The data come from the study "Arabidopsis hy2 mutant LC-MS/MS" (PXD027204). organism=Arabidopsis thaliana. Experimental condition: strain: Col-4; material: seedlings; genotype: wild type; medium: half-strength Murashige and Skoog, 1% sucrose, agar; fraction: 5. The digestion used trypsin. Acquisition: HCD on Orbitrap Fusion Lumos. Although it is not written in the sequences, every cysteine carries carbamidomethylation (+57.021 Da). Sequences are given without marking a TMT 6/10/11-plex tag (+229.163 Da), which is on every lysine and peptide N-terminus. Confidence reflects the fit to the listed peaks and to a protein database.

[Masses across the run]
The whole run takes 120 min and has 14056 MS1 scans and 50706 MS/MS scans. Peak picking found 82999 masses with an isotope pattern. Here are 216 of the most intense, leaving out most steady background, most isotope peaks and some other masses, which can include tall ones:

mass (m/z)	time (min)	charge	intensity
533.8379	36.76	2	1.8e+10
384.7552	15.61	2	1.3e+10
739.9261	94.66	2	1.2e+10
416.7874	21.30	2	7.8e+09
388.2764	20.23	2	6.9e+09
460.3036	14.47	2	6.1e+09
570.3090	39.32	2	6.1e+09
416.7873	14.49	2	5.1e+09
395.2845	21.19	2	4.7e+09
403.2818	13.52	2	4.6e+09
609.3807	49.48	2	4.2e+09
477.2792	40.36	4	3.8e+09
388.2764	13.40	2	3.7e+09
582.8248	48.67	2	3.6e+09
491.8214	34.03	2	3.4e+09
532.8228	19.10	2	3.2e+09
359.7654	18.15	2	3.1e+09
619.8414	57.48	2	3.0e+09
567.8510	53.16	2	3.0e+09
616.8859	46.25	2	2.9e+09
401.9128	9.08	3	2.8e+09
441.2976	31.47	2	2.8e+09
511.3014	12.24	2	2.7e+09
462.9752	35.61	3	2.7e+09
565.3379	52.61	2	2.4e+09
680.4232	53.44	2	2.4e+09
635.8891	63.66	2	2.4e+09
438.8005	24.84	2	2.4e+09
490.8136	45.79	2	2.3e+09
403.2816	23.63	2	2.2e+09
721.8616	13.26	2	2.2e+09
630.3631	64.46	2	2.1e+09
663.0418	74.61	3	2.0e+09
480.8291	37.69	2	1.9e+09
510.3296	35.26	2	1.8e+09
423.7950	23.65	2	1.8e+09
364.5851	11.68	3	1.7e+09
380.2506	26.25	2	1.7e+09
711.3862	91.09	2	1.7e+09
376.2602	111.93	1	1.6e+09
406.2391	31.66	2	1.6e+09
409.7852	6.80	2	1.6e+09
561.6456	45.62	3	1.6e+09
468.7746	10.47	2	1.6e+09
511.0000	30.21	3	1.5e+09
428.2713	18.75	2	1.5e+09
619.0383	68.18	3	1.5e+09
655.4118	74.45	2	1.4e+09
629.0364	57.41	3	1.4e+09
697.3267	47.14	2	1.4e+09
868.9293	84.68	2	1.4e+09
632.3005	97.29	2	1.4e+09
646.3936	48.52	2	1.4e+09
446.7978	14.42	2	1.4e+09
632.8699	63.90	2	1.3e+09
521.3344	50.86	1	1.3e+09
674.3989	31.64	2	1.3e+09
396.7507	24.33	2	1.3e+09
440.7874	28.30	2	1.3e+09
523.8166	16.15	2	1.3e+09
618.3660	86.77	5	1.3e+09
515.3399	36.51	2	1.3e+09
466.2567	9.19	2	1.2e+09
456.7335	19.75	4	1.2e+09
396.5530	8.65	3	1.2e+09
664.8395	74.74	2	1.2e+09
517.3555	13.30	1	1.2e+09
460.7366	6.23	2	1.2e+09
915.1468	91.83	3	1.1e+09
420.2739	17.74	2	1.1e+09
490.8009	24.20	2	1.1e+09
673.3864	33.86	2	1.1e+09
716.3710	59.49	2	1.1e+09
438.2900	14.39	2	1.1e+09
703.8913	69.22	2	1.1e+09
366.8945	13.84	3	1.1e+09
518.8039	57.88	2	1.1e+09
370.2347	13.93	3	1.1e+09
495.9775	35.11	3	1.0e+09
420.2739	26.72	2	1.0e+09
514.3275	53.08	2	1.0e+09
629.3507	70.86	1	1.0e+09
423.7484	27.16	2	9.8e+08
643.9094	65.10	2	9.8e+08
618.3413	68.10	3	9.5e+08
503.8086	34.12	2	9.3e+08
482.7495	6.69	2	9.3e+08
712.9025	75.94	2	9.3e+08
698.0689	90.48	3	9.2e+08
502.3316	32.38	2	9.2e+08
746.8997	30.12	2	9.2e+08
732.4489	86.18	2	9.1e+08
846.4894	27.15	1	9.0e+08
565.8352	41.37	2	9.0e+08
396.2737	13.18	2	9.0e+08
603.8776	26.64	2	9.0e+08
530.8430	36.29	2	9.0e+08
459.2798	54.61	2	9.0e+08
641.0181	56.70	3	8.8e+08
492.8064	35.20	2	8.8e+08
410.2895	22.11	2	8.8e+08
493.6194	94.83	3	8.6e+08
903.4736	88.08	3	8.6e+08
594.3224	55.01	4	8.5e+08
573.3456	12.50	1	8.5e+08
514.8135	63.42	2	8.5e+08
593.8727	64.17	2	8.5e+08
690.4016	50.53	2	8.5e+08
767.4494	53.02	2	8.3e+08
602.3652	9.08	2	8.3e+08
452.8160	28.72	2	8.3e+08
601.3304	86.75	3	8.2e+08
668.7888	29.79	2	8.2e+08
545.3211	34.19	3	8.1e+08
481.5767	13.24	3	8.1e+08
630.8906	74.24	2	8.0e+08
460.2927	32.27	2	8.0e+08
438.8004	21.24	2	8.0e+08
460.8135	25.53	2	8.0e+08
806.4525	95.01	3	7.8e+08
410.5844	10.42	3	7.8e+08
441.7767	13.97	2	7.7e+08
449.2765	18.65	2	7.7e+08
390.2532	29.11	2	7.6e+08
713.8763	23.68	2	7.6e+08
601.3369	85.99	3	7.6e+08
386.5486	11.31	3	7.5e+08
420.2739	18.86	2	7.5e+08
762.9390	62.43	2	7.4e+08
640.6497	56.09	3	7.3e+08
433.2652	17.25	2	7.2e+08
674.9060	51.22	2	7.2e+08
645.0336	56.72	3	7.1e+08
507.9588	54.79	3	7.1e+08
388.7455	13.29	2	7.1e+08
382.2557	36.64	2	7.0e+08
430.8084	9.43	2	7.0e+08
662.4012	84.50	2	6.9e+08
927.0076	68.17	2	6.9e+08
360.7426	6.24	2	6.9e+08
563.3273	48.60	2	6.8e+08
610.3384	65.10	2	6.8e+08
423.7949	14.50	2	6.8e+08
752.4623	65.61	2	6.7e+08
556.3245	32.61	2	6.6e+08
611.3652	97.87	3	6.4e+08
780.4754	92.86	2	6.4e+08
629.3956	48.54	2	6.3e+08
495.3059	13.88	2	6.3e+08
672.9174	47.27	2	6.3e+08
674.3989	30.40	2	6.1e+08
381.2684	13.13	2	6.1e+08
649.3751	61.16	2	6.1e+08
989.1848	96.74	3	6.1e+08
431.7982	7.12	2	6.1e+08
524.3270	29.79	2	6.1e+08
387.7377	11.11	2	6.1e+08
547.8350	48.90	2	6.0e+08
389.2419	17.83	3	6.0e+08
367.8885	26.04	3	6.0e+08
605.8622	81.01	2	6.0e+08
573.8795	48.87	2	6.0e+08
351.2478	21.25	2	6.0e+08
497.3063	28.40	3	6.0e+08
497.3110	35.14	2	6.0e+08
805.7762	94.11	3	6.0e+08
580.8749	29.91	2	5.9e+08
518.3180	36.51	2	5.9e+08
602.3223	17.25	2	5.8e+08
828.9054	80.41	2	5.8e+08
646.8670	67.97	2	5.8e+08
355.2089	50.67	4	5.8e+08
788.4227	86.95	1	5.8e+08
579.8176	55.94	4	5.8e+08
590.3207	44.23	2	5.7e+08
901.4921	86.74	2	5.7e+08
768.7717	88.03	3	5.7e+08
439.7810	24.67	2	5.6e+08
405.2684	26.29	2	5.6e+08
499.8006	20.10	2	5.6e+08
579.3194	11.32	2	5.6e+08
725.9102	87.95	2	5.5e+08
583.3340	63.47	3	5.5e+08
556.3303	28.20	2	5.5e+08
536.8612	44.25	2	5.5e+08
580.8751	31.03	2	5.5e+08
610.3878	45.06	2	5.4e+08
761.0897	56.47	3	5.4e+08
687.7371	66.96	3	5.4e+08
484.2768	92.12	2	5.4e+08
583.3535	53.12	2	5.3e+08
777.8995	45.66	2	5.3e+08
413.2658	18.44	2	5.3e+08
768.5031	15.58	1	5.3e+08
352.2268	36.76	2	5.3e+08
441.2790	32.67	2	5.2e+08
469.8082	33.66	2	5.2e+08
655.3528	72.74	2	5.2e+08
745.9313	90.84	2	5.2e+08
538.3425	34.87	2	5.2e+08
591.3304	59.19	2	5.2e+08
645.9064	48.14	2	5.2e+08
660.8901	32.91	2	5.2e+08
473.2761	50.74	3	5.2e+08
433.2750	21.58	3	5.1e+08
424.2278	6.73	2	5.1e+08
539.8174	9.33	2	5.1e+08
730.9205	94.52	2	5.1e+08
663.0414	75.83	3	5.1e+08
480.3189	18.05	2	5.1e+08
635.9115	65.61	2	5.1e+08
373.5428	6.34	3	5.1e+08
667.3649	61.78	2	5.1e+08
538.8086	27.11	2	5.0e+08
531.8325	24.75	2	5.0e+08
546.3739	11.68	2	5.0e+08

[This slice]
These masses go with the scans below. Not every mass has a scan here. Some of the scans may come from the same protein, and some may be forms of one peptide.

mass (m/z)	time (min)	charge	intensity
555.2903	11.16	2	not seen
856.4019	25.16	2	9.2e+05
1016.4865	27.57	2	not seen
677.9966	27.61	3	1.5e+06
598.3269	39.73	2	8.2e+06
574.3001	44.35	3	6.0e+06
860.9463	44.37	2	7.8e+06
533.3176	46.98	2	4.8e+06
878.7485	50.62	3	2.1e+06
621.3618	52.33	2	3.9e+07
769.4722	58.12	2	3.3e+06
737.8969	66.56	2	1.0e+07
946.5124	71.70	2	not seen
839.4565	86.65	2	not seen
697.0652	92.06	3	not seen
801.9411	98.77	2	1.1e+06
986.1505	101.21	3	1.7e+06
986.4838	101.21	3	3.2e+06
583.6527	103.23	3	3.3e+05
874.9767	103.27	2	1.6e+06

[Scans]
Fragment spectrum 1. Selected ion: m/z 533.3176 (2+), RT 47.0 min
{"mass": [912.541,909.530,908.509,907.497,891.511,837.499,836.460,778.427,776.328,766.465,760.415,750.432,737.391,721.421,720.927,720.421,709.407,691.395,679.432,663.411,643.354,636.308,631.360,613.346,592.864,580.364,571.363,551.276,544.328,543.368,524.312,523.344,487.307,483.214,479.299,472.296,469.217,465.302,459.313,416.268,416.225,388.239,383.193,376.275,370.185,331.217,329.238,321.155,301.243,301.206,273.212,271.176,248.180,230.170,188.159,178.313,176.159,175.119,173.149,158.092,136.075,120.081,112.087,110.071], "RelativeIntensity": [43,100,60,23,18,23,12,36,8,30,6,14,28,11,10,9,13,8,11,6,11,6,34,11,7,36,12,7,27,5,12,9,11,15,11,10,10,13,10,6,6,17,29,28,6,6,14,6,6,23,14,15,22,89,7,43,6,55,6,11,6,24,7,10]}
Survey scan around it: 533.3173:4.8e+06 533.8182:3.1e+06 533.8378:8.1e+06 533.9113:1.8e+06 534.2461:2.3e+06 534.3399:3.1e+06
Best match: VSQSFLR (confidence 0.95)
Source protein: Selenoprotein O (AXX17_At5g12450, A0A178U9F5)
Fragment assignments:
112.087: imm R-17
120.081: imm F
158.092: y1-17
175.119: y1
230.170: cleaved tag
271.176: y2-17
301.243: a1
329.238: b1
416.268: b2
524.312: precursor-18(2+)
544.328: b3
613.346: b4-18
631.360: b4
737.391: y6
750.432: a5
760.415: b5-18
778.427: b5
891.511: b6

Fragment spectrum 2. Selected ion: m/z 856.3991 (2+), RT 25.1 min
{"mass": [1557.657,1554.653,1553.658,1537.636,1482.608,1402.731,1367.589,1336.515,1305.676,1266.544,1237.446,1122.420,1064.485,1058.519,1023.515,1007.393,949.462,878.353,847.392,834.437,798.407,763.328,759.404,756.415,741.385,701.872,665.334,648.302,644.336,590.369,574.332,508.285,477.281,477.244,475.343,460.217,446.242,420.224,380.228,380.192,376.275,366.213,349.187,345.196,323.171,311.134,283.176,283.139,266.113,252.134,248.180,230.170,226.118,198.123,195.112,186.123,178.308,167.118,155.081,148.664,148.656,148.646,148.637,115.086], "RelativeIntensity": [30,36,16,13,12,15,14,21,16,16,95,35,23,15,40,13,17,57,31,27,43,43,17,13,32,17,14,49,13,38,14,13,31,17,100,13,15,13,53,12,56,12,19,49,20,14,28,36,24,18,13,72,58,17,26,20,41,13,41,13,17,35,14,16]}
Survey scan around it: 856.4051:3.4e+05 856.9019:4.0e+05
Best match: DTSDDDEDDVK (confidence 0.99)
Source protein: HIPL2 protein (HIPL2, Q94F08)
Fragment assignments:
230.170: cleaved tag
345.196: b1
376.275: y1
446.242: b2
475.343: y2
590.369: y3
648.302: b4
763.328: b5
834.437: y5
847.392: precursor-18(2+)
878.353: b6
949.462: y6
1007.393: b7
1064.485: y7
1122.420: b8
1237.446: b9
1266.544: y9
1336.515: b10
1367.589: y10

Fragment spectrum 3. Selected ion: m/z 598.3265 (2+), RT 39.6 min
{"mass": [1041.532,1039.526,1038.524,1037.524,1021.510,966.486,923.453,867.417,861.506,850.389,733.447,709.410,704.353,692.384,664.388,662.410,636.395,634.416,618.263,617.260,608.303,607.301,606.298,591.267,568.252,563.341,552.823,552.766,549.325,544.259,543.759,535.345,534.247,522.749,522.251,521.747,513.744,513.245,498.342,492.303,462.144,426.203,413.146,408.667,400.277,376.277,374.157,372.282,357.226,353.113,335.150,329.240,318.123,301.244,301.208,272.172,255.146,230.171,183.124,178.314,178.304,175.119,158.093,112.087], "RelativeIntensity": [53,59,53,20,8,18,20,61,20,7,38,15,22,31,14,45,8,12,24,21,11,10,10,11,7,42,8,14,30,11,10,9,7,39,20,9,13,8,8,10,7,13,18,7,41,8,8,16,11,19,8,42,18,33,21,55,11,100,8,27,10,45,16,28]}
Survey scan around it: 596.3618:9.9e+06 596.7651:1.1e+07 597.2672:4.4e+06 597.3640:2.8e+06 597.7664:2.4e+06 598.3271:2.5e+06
Best match: VYGLAQCR (confidence 0.99)
Source protein: Cysteine-rich repeat secretory protein 55 (CRRSP55, Q9LV60)
Fragment assignments:
112.087: imm R-17
158.093: y1-17
175.119: y1
230.171: cleaved tag
301.244: a1
318.123: y2-17
329.240: b1
335.150: y2
492.303: b2
534.247: y4
549.325: b3
634.416: a4
662.410: b4
704.353: y6
733.447: b5
850.389: y7-17
861.506: b6
867.417: y7

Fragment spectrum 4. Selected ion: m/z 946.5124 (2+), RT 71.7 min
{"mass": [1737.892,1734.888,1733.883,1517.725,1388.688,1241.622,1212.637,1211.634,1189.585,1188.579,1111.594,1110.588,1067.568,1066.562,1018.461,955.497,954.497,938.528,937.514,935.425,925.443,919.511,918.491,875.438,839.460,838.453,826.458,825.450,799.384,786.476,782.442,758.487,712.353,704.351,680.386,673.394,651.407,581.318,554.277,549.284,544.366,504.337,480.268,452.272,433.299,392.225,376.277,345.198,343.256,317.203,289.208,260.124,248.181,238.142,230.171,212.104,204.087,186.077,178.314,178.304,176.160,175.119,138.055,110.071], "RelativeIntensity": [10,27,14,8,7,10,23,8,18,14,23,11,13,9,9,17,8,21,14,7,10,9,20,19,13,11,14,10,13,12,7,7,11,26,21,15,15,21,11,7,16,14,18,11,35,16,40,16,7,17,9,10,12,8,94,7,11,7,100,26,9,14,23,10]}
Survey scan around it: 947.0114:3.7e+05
Best match: SYTIMIRDFCK (confidence 0.60)
Source protein: Pentatricopeptide repeat-containing protein At3g62470, mitochondrial (At3g62470, Q9LZP3) (or a close relative), if the peptide is right
Fragment assignments:
230.171: cleaved tag
289.208: a1
317.203: b1
376.277: y1
452.272: a2
480.268: b2
581.318: b3
825.450: b5
937.514: precursor-18(2+)
938.528: b6
954.497: y5

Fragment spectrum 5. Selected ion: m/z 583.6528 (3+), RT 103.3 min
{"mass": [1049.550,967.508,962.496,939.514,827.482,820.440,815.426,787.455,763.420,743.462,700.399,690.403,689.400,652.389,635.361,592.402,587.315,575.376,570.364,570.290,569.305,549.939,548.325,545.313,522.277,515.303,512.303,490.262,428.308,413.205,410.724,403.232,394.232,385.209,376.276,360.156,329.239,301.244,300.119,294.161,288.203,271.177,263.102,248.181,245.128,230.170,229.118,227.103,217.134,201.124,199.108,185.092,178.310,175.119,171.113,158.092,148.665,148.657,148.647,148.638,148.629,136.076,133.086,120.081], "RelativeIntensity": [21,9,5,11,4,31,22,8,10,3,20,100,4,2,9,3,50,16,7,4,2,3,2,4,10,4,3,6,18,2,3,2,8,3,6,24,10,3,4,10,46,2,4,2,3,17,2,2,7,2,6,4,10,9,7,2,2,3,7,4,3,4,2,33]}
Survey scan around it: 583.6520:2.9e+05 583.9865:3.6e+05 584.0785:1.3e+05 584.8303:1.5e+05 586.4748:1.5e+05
Best match: VVFDPFDLPSDIR (confidence 0.99)
Source protein: Mediator of RNA polymerase II transcription subunit 16 (MED16, F4JGZ1)
Fragment assignments:
120.081: imm F
158.092: y1-17
175.119: y1
185.092: int PS
201.124: int DL-28
217.134: int PF-28
229.118: int DL
230.170: cleaved tag
245.128: int PF
263.102: int FD
271.177: y2-17
288.203: y2
294.161: y5(2+)
300.119: int PSD
301.244: a1
329.239: b1
360.156: int FDP
403.232: y3
413.205: int DLPS
428.308: b2
490.262: y4
569.305: y5-18
570.290: y5-17
575.376: b3
587.315: y5
690.403: b4
700.399: y6
787.455: b5
815.426: y7
962.496: y8
1049.550: b7

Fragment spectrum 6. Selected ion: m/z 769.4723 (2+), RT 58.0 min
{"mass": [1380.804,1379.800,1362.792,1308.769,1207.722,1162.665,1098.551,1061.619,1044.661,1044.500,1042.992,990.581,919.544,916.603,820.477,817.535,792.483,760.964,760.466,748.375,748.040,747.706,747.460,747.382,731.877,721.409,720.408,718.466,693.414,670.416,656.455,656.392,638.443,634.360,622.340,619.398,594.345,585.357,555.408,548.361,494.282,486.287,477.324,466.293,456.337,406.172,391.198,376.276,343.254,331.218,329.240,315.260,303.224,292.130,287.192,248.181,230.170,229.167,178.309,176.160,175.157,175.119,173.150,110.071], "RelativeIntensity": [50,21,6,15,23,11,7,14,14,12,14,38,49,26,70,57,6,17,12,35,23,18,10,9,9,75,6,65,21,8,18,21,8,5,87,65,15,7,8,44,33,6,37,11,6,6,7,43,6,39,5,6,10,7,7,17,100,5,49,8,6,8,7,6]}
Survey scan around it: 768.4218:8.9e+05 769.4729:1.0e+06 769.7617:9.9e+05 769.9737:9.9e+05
Best match: TYQVVVAATK (confidence 0.99)
Source protein: Bifunctional dihydrofolate reductase-thymidylate synthase 1 (THY-1, Q05762) (or a close relative)
Fragment assignments:
230.170: cleaved tag
292.130: int YQ
303.224: a1
331.218: b1
376.276: y1
391.198: int YQV
477.324: y2
494.282: b2
548.361: y3
594.345: a3
619.398: y4
622.340: b3
693.414: a4
718.466: y5
721.409: b4
760.466: precursor-18(2+)
760.964: precursor-17(2+)
792.483: a5
817.535: y6
820.477: b5
916.603: y7
919.544: b6
990.581: b7
1044.661: y8
1061.619: b8
1162.665: b9
1207.722: y9

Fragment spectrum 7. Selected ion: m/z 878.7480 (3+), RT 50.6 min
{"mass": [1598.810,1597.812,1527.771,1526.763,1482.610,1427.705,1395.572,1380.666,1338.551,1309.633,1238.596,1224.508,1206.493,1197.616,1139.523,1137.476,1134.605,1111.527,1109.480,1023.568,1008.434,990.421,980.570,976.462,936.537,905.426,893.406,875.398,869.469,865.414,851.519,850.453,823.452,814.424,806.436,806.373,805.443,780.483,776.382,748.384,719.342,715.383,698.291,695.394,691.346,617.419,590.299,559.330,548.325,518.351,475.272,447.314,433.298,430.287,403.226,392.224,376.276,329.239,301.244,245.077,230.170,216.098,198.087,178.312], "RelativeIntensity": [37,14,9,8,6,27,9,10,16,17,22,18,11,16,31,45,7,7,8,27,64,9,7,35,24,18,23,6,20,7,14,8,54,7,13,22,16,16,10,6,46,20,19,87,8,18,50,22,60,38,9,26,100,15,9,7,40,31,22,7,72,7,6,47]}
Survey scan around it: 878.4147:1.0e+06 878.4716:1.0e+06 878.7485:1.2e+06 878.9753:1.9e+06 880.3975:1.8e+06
Best match: SSADESSDESNGSQSLQFDGK via the M+1 peak (confidence 0.99)
Source protein: Bifunctional dihydrofolate reductase-thymidylate synthase 1 (THY-1, Q05762)
Fragment assignments:
198.087: int SQ-18
216.098: int SQ
230.170: cleaved tag
245.077: int DE
376.276: y1
403.226: y5-18(2+)
433.298: y2
475.272: b3
548.325: y3
590.299: b4
691.346: a5
695.394: y4
719.342: b5
805.443: y5-18
806.373: b6
823.452: y5
865.414: a7
875.398: b7-18
893.406: b7
905.426: y15-18(2+)
936.537: y6
990.421: b8-18
1008.434: b8
1023.568: y7
1109.480: a9
1134.605: y8-17
1137.476: b9
1206.493: b10-18
1224.508: b10
1338.551: b11
1395.572: b12
1482.610: b13

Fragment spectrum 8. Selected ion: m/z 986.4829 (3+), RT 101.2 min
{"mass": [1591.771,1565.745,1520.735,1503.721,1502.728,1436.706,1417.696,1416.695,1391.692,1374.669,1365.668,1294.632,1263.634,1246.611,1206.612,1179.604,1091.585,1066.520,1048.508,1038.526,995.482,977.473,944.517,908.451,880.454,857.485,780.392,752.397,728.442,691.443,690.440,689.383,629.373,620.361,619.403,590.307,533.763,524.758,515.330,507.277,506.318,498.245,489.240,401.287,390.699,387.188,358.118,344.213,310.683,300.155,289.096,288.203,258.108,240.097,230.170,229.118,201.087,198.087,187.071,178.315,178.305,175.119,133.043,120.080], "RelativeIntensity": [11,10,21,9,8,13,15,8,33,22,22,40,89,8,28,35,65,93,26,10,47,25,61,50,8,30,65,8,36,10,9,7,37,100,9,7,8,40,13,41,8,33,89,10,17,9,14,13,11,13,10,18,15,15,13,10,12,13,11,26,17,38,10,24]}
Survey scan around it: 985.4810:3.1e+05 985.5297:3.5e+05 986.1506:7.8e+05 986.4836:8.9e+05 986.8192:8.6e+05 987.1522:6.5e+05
Best match: NYLCQSAIDAAEQGDFSEVNNLIR via the M+1 peak (confidence 0.99)
Source protein: Selenoprotein O (AXX17_At5g12450, A0A178U9F5)
Fragment assignments:
120.080: imm F
133.043: imm C(cam)
175.119: y1
187.071: int DA
201.087: int AE
229.118: int ID
230.170: cleaved tag
240.097: int EQ-18
258.108: int EQ
288.203: y2
289.096: int CQ
300.155: int AID
344.213: b1
387.188: int SAID
401.287: y3
507.277: b2
515.330: y4
620.361: b3
629.373: y5
728.442: y6
752.397: a4
780.392: b4
857.485: y7
880.454: a5
908.451: b5
944.517: y8
977.473: b6-18
995.482: b6
1038.526: a7
1048.508: b7-18
1066.520: b7
1091.585: y9
1179.604: b8
1206.612: y10
1246.611: y11-17
1263.634: y11
1294.632: b9
1365.668: b10
1374.669: y12-17
1391.692: y12
1436.706: b11
1502.728: y13-18
1503.721: y13-17
1520.735: y13
1565.745: b12
1591.771: y14

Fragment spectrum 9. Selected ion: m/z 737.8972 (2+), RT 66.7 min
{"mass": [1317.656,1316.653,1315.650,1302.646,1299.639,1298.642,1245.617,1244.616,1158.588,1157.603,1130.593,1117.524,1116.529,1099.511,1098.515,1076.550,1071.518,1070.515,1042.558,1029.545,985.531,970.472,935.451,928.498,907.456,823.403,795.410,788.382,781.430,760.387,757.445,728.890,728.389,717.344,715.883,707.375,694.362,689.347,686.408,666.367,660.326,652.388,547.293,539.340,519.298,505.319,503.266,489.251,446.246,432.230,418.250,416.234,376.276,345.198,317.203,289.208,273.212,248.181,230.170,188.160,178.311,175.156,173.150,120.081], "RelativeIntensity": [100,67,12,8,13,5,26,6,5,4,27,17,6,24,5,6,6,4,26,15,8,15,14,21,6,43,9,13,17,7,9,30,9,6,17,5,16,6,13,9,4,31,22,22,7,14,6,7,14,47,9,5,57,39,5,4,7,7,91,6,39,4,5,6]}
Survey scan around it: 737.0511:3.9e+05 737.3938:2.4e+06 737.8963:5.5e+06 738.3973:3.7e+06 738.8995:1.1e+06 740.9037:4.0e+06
Best match: DTTFEFEK (confidence 0.99)
Source protein: Probable ribosome biogenesis protein RLP24 (RPL24C, O22165)
Fragment assignments:
120.081: imm F
230.170: cleaved tag
317.203: a1
345.198: b1
376.276: y1
418.250: a2
446.246: b2
505.319: y2
519.298: a3
547.293: b3
652.388: y3
666.367: a4
694.362: b4
728.890: precursor-18(2+)
781.430: y4
795.410: a5
823.403: b5
928.498: y5
970.472: b6
1029.545: y6
1071.518: a7
1099.511: b7
1130.593: y7
Apparently also in the isolation window: SDGPMAFYK [z=2] - b2 432.230, b3 489.251, y2 539.340, y3 686.408, b5 717.344, y4 757.445, b6 788.382, b7 935.451, y7 1042.558, b8 1098.515

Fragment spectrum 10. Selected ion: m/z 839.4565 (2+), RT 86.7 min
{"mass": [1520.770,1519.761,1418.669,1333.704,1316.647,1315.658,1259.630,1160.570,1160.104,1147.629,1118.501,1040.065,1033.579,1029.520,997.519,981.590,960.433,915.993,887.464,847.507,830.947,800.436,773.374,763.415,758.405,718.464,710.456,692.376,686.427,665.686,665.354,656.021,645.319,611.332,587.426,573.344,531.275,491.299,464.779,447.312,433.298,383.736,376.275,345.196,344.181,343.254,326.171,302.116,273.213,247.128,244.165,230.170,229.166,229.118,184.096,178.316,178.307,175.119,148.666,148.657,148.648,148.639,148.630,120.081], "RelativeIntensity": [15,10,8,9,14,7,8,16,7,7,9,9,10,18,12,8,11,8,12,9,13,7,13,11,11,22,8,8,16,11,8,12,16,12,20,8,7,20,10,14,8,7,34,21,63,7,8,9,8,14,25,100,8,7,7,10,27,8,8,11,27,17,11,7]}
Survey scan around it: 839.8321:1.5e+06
Best match: DWNWEGTIAK (confidence 0.99)
Source protein: RNA recognition motif (RRM)-containing protein (ATSPEN2, F4JRD9)
Fragment assignments:
230.170: cleaved tag
345.196: b1
376.275: y1
447.312: y2
531.275: b2
645.319: b3
718.464: y5
830.947: precursor-17(2+)
847.507: y6
960.433: b5
1033.579: y7
1118.501: b7
1147.629: y8
1333.704: y9

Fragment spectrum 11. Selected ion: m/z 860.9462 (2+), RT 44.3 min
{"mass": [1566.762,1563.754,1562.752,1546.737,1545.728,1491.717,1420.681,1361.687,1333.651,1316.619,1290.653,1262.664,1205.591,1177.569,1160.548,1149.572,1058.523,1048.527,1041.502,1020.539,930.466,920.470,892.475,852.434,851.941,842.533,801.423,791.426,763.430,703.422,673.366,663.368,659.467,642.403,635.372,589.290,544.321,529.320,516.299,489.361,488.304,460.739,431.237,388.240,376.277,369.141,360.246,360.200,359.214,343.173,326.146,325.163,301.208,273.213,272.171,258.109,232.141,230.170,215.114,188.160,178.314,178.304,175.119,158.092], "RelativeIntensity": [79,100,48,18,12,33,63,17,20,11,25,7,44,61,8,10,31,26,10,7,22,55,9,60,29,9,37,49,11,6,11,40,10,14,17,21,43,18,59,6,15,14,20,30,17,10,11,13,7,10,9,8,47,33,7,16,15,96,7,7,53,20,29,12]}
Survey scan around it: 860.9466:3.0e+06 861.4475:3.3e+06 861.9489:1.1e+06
Best match: ASQFQEQELAQGR (confidence 0.99)
Source protein: Transcription factor TCP22 (TCP22, Q9C7G4)
Fragment assignments:
158.092: y1-17
175.119: y1
215.114: y2-17
230.170: cleaved tag
232.141: y2
258.109: int QE
273.213: a1
301.208: b1
343.173: y3-17
360.200: y3
360.246: a2
388.240: b2
431.237: y4
488.304: a3
516.299: b3
544.321: y5
635.372: a4
663.368: b4
673.366: y6
763.430: a5
791.426: b5
801.423: y7
851.941: precursor-18(2+)
852.434: precursor-17(2+)
892.475: a6
920.470: b6
930.466: y8
1020.539: a7
1041.502: y9-17
1048.527: b7
1058.523: y9
1149.572: a8
1160.548: b8-17
1177.569: b8
1205.591: y10
1262.664: a9
1290.653: b9
1316.619: y11-17
1333.651: y11
1361.687: b10
1420.681: y12

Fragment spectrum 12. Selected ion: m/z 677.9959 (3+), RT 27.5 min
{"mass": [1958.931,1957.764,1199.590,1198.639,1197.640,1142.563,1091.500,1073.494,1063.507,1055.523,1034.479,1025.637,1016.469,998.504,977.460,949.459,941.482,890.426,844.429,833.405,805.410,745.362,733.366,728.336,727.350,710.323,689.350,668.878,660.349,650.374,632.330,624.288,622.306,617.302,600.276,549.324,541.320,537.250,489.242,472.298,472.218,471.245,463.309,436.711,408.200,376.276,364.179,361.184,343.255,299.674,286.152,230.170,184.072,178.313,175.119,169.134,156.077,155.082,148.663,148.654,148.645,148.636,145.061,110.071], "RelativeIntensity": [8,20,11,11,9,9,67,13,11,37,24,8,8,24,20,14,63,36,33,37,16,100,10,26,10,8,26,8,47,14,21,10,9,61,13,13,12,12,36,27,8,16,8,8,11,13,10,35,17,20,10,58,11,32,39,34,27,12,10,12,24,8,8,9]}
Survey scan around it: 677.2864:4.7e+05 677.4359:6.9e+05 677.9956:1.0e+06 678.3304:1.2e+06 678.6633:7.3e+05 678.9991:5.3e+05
Best match: LECGGSGSGGPVQQQGER (confidence 0.99)
Source protein: RNA recognition motif (RRM)-containing protein (ATSPEN2, F4JRD9)
Fragment assignments:
145.061: int GS
155.082: int GP
175.119: y1
230.170: cleaved tag
286.152: y2-18
343.255: b1
361.184: y3
364.179: y6-18(2+)
471.245: y8(2+)
472.218: y4-17
472.298: b2
489.242: y4
600.276: y5-17
617.302: y5
632.330: b3
689.350: b4
727.350: y6-18
728.336: y6-17
745.362: y6
805.410: a6
833.405: b6
844.429: y7
890.426: b7
941.482: y8
949.459: a8
977.460: b8
998.504: y9
1016.469: b9-18
1034.479: b9
1055.523: y10
1063.507: a10
1073.494: b10-18
1091.500: b10
1142.563: y11
1199.590: y12

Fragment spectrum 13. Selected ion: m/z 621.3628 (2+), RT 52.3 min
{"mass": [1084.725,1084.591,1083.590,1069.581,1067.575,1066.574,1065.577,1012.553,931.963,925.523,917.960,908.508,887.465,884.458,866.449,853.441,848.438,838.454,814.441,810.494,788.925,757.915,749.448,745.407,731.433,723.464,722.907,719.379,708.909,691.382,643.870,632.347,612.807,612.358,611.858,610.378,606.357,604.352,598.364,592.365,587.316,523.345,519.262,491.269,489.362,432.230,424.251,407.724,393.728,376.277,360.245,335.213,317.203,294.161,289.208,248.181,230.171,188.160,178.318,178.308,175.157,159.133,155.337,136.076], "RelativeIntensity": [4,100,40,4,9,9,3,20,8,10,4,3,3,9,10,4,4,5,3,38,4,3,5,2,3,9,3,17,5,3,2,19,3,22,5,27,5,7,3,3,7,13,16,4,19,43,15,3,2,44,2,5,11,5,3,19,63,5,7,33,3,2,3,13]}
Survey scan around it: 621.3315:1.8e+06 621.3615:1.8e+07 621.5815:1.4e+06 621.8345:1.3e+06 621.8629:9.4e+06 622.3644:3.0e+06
Best match: SDSLSFK (confidence 0.99)
Source protein: Selenoprotein O (AXX17_At5g12450, A0A178U9F5)
Fragment assignments:
230.171: cleaved tag
289.208: a1
317.203: b1
376.277: y1
432.230: b2
491.269: a3
519.262: b3
523.345: y2
592.365: y3-18
604.352: a4
610.378: y3
612.358: precursor-18(2+)
632.347: b4
691.382: a5
719.379: b5
723.464: y4
810.494: y5
838.454: a6
848.438: b6-18
866.449: b6
925.523: y6

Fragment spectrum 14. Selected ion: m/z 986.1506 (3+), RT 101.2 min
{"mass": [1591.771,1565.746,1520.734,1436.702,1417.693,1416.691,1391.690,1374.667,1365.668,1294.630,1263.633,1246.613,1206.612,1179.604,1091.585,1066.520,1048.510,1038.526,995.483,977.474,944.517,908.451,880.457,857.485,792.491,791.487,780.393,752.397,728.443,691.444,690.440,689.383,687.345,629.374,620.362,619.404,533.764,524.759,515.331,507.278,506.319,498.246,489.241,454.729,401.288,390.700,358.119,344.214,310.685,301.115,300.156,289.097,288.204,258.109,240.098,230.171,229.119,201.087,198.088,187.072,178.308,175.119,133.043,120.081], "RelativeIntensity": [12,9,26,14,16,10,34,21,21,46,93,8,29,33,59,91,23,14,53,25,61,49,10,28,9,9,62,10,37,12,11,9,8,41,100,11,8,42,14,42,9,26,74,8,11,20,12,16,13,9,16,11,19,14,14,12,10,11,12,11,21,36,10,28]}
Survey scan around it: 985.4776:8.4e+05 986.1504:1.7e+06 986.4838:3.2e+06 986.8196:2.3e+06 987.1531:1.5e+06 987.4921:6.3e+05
Best match: NYLCQSAIDAAEQGDFSEVNNLIR (confidence 0.99)
Source protein: Selenoprotein O (AXX17_At5g12450, A0A178U9F5)
Fragment assignments:
120.081: imm F
133.043: imm C(cam)
175.119: y1
187.072: int DA
201.087: int AE
229.119: int ID
230.171: cleaved tag
240.098: int EQ-18
258.109: int EQ
288.204: y2
289.097: int CQ
300.156: int AID
301.115: int QGD
344.214: b1
401.288: y3
507.278: b2
515.331: y4
620.362: b3
629.374: y5
687.345: y12-18(2+)
728.443: y6
752.397: a4
780.393: b4
857.485: y7
880.457: a5
908.451: b5
944.517: y8
977.474: b6-18
995.483: b6
1038.526: a7
1048.510: b7-18
1066.520: b7
1091.585: y9
1179.604: b8
1206.612: y10
1246.613: y11-17
1263.633: y11
1294.630: b9
1365.668: b10
1374.667: y12-17
1391.690: y12
1436.702: b11
1520.734: y13
1565.746: b12
1591.771: y14

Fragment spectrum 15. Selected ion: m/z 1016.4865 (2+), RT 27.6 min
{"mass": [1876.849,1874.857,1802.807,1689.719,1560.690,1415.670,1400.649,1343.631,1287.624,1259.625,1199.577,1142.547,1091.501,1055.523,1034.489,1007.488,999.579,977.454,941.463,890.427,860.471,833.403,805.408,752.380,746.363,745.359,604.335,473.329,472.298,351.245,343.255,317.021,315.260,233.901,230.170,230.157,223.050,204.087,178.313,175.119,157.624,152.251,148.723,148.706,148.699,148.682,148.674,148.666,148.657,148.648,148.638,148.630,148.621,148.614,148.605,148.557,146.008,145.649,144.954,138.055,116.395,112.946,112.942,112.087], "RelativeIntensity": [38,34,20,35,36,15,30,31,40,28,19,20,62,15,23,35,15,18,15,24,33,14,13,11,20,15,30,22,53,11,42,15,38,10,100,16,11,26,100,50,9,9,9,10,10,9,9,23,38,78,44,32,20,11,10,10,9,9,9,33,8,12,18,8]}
Same neutral mass as scan 12, in a different charge state and at about the same time. Shared peaks include that scan's b8, b9, b10, y1, y6, y10, y11 and y12.
Best match: LECGGSGSGGPVQQQGER (confidence 0.99)
Source protein: RNA recognition motif (RRM)-containing protein (ATSPEN2, F4JRD9)
Fragment assignments:
112.087: imm R-17
175.119: y1
230.170: cleaved tag
315.260: a1
343.255: b1
472.298: b2
604.335: a3
745.359: y6
746.363: b5
805.408: a6
833.403: b6
890.427: b7
977.454: b8
1007.488: precursor-18(2+)
1034.489: b9
1055.523: y10
1091.501: b10
1142.547: y11
1199.577: y12
1259.625: a12
1287.624: b12
1343.631: y14
1400.649: y15
1415.670: b13
1560.690: y16
1689.719: y17

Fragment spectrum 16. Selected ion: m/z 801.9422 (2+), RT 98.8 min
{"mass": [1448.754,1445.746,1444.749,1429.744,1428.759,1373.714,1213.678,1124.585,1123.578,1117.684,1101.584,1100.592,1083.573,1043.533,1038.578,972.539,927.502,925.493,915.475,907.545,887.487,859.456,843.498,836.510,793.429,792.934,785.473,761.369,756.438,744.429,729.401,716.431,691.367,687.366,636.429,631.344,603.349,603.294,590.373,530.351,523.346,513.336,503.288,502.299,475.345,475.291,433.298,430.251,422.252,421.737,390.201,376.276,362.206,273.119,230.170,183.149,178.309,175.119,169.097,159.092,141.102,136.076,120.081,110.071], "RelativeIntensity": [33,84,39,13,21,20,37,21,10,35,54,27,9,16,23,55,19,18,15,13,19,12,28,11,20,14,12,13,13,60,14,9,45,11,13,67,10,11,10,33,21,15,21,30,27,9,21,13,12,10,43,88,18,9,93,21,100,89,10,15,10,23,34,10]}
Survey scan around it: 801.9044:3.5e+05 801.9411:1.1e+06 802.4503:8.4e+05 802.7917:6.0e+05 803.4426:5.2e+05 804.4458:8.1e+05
Best match: CLQLVEEIVDR (confidence 0.99)
Source protein: Aberrant root formation protein 4 (ALF4, Q84VX3)
Fragment assignments:
175.119: y1
230.170: cleaved tag
273.119: y2-17
362.206: a1
390.201: b1
475.291: a2
502.299: y4
503.288: b2
603.349: a3
631.344: b3
716.431: a4
744.429: b4
792.934: precursor-18(2+)
793.429: precursor-17(2+)
843.498: b5
859.456: y7
972.539: b6
1083.573: b7-18
1100.592: y9
1101.584: b7
1213.678: y10
1428.759: b10

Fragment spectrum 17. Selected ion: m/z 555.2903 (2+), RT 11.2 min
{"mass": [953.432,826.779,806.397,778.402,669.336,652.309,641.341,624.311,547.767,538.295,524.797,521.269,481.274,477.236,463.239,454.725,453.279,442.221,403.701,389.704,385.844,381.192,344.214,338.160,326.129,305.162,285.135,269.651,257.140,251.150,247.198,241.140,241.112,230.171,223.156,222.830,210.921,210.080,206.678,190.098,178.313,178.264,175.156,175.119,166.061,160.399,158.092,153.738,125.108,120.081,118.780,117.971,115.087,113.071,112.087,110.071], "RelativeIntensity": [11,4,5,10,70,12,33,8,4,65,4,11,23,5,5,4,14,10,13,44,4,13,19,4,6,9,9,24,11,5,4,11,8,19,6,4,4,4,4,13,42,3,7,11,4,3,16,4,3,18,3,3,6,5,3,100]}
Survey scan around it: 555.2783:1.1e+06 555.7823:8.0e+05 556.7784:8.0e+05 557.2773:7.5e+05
Best match: no reliable match

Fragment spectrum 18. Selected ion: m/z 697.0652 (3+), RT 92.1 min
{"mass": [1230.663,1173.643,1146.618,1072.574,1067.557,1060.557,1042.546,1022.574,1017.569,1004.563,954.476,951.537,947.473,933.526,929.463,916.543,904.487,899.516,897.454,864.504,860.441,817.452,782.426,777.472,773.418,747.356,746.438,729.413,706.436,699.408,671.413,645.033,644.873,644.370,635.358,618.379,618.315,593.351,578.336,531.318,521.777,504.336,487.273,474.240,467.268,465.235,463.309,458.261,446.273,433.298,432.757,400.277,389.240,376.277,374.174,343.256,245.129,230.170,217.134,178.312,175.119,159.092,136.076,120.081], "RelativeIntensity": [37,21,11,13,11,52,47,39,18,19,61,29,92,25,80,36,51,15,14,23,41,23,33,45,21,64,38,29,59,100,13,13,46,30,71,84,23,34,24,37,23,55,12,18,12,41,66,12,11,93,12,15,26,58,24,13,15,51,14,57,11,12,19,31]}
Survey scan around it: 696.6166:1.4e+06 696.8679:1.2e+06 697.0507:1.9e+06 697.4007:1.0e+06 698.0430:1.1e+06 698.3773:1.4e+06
Best match: QEMELSLIGLQNAGK (confidence 0.99)
Source protein: ADP-ribosylation factor-like protein 8a (ARL8A, Q8VY57) (or a close relative)
Fragment assignments:
230.170: cleaved tag
374.174: int MEL
376.277: y1
433.298: y2
487.273: b2
504.336: y3
618.315: b3
618.379: y4
729.413: y5-17
746.438: y5
747.356: b4
860.441: b5
899.516: y7-17
916.543: y7
929.463: b6-18
947.473: b6
1042.546: b7-18
1060.557: b7
1173.643: b8
1230.663: b9
Apparently also in the isolation window: VAMPAPFEISSGQVTIGR [z=3] - y1 175.119, b2 400.277, y4 446.273, b3 531.318, b5 699.408, y8 817.452, y9 904.487, y10 1017.569, b8 1072.574, y11 1146.618

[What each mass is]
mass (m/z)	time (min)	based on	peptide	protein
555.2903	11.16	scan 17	not assigned	-
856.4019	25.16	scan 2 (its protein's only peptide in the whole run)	DTSDDDEDDVK	HIPL2 (rests on one peptide)
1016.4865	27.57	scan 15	LECGGSGSGGPVQQQGER	ATSPEN2
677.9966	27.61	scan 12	LECGGSGSGGPVQQQGER	ATSPEN2
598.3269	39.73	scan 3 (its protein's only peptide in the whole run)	VYGLAQCR	CRRSP55 (rests on one peptide)
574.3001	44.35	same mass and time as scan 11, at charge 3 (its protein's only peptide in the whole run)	ASQFQEQELAQGR	TCP22 (rests on one peptide)
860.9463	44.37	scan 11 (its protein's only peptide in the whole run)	ASQFQEQELAQGR	TCP22 (rests on one peptide)
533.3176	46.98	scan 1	VSQSFLR	Selenoprotein O (A0A178U9F5)
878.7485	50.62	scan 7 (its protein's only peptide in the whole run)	SSADESSDESNGSQSLQFDGK via the M+1 peak	THY-1 (rests on one peptide)
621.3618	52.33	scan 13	SDSLSFK	Selenoprotein O (A0A178U9F5)
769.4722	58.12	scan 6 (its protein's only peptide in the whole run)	TYQVVVAATK	THY-1 (or a close relative) (rests on one peptide)
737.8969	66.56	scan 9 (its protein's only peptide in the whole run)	DTTFEFEK	RPL24C (rests on one peptide)
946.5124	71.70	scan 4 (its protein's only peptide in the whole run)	SYTIMIRDFCK (uncertain)	At3g62470 (or a close relative), if the peptide is right (rests on one peptide)
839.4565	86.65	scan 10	DWNWEGTIAK	ATSPEN2
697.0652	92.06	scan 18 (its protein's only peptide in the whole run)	QEMELSLIGLQNAGK	ARL8A (or a close relative) (rests on one peptide)
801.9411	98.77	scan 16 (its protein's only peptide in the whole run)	CLQLVEEIVDR	ALF4 (rests on one peptide)
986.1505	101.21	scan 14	NYLCQSAIDAAEQGDFSEVNNLIR	Selenoprotein O (A0A178U9F5)
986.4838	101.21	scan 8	NYLCQSAIDAAEQGDFSEVNNLIR via the M+1 peak	Selenoprotein O (A0A178U9F5)
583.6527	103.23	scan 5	VVFDPFDLPSDIR	MED16
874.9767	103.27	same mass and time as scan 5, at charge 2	VVFDPFDLPSDIR	MED16

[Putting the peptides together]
- Scans 1, 8, 13 and 14: 3 peptides of Selenoprotein O (AXX17_At5g12450, A0A178U9F5). These scans cover residues 287-293, 332-338 and 575-598 of its 633 residues.
- Scans 6 and 7: 2 peptides of Bifunctional dihydrofolate reductase-thymidylate synthase 1 (THY-1, Q05762). These scans cover residues 21-30 and 201-221 of its 519 residues. 1 of the peptides could also come from a close relative.
- Scans 10, 12 and 15: 2 peptides of RNA recognition motif (RRM)-containing protein (ATSPEN2, F4JRD9). These scans cover residues 468-477 and 591-608 of its 823 residues.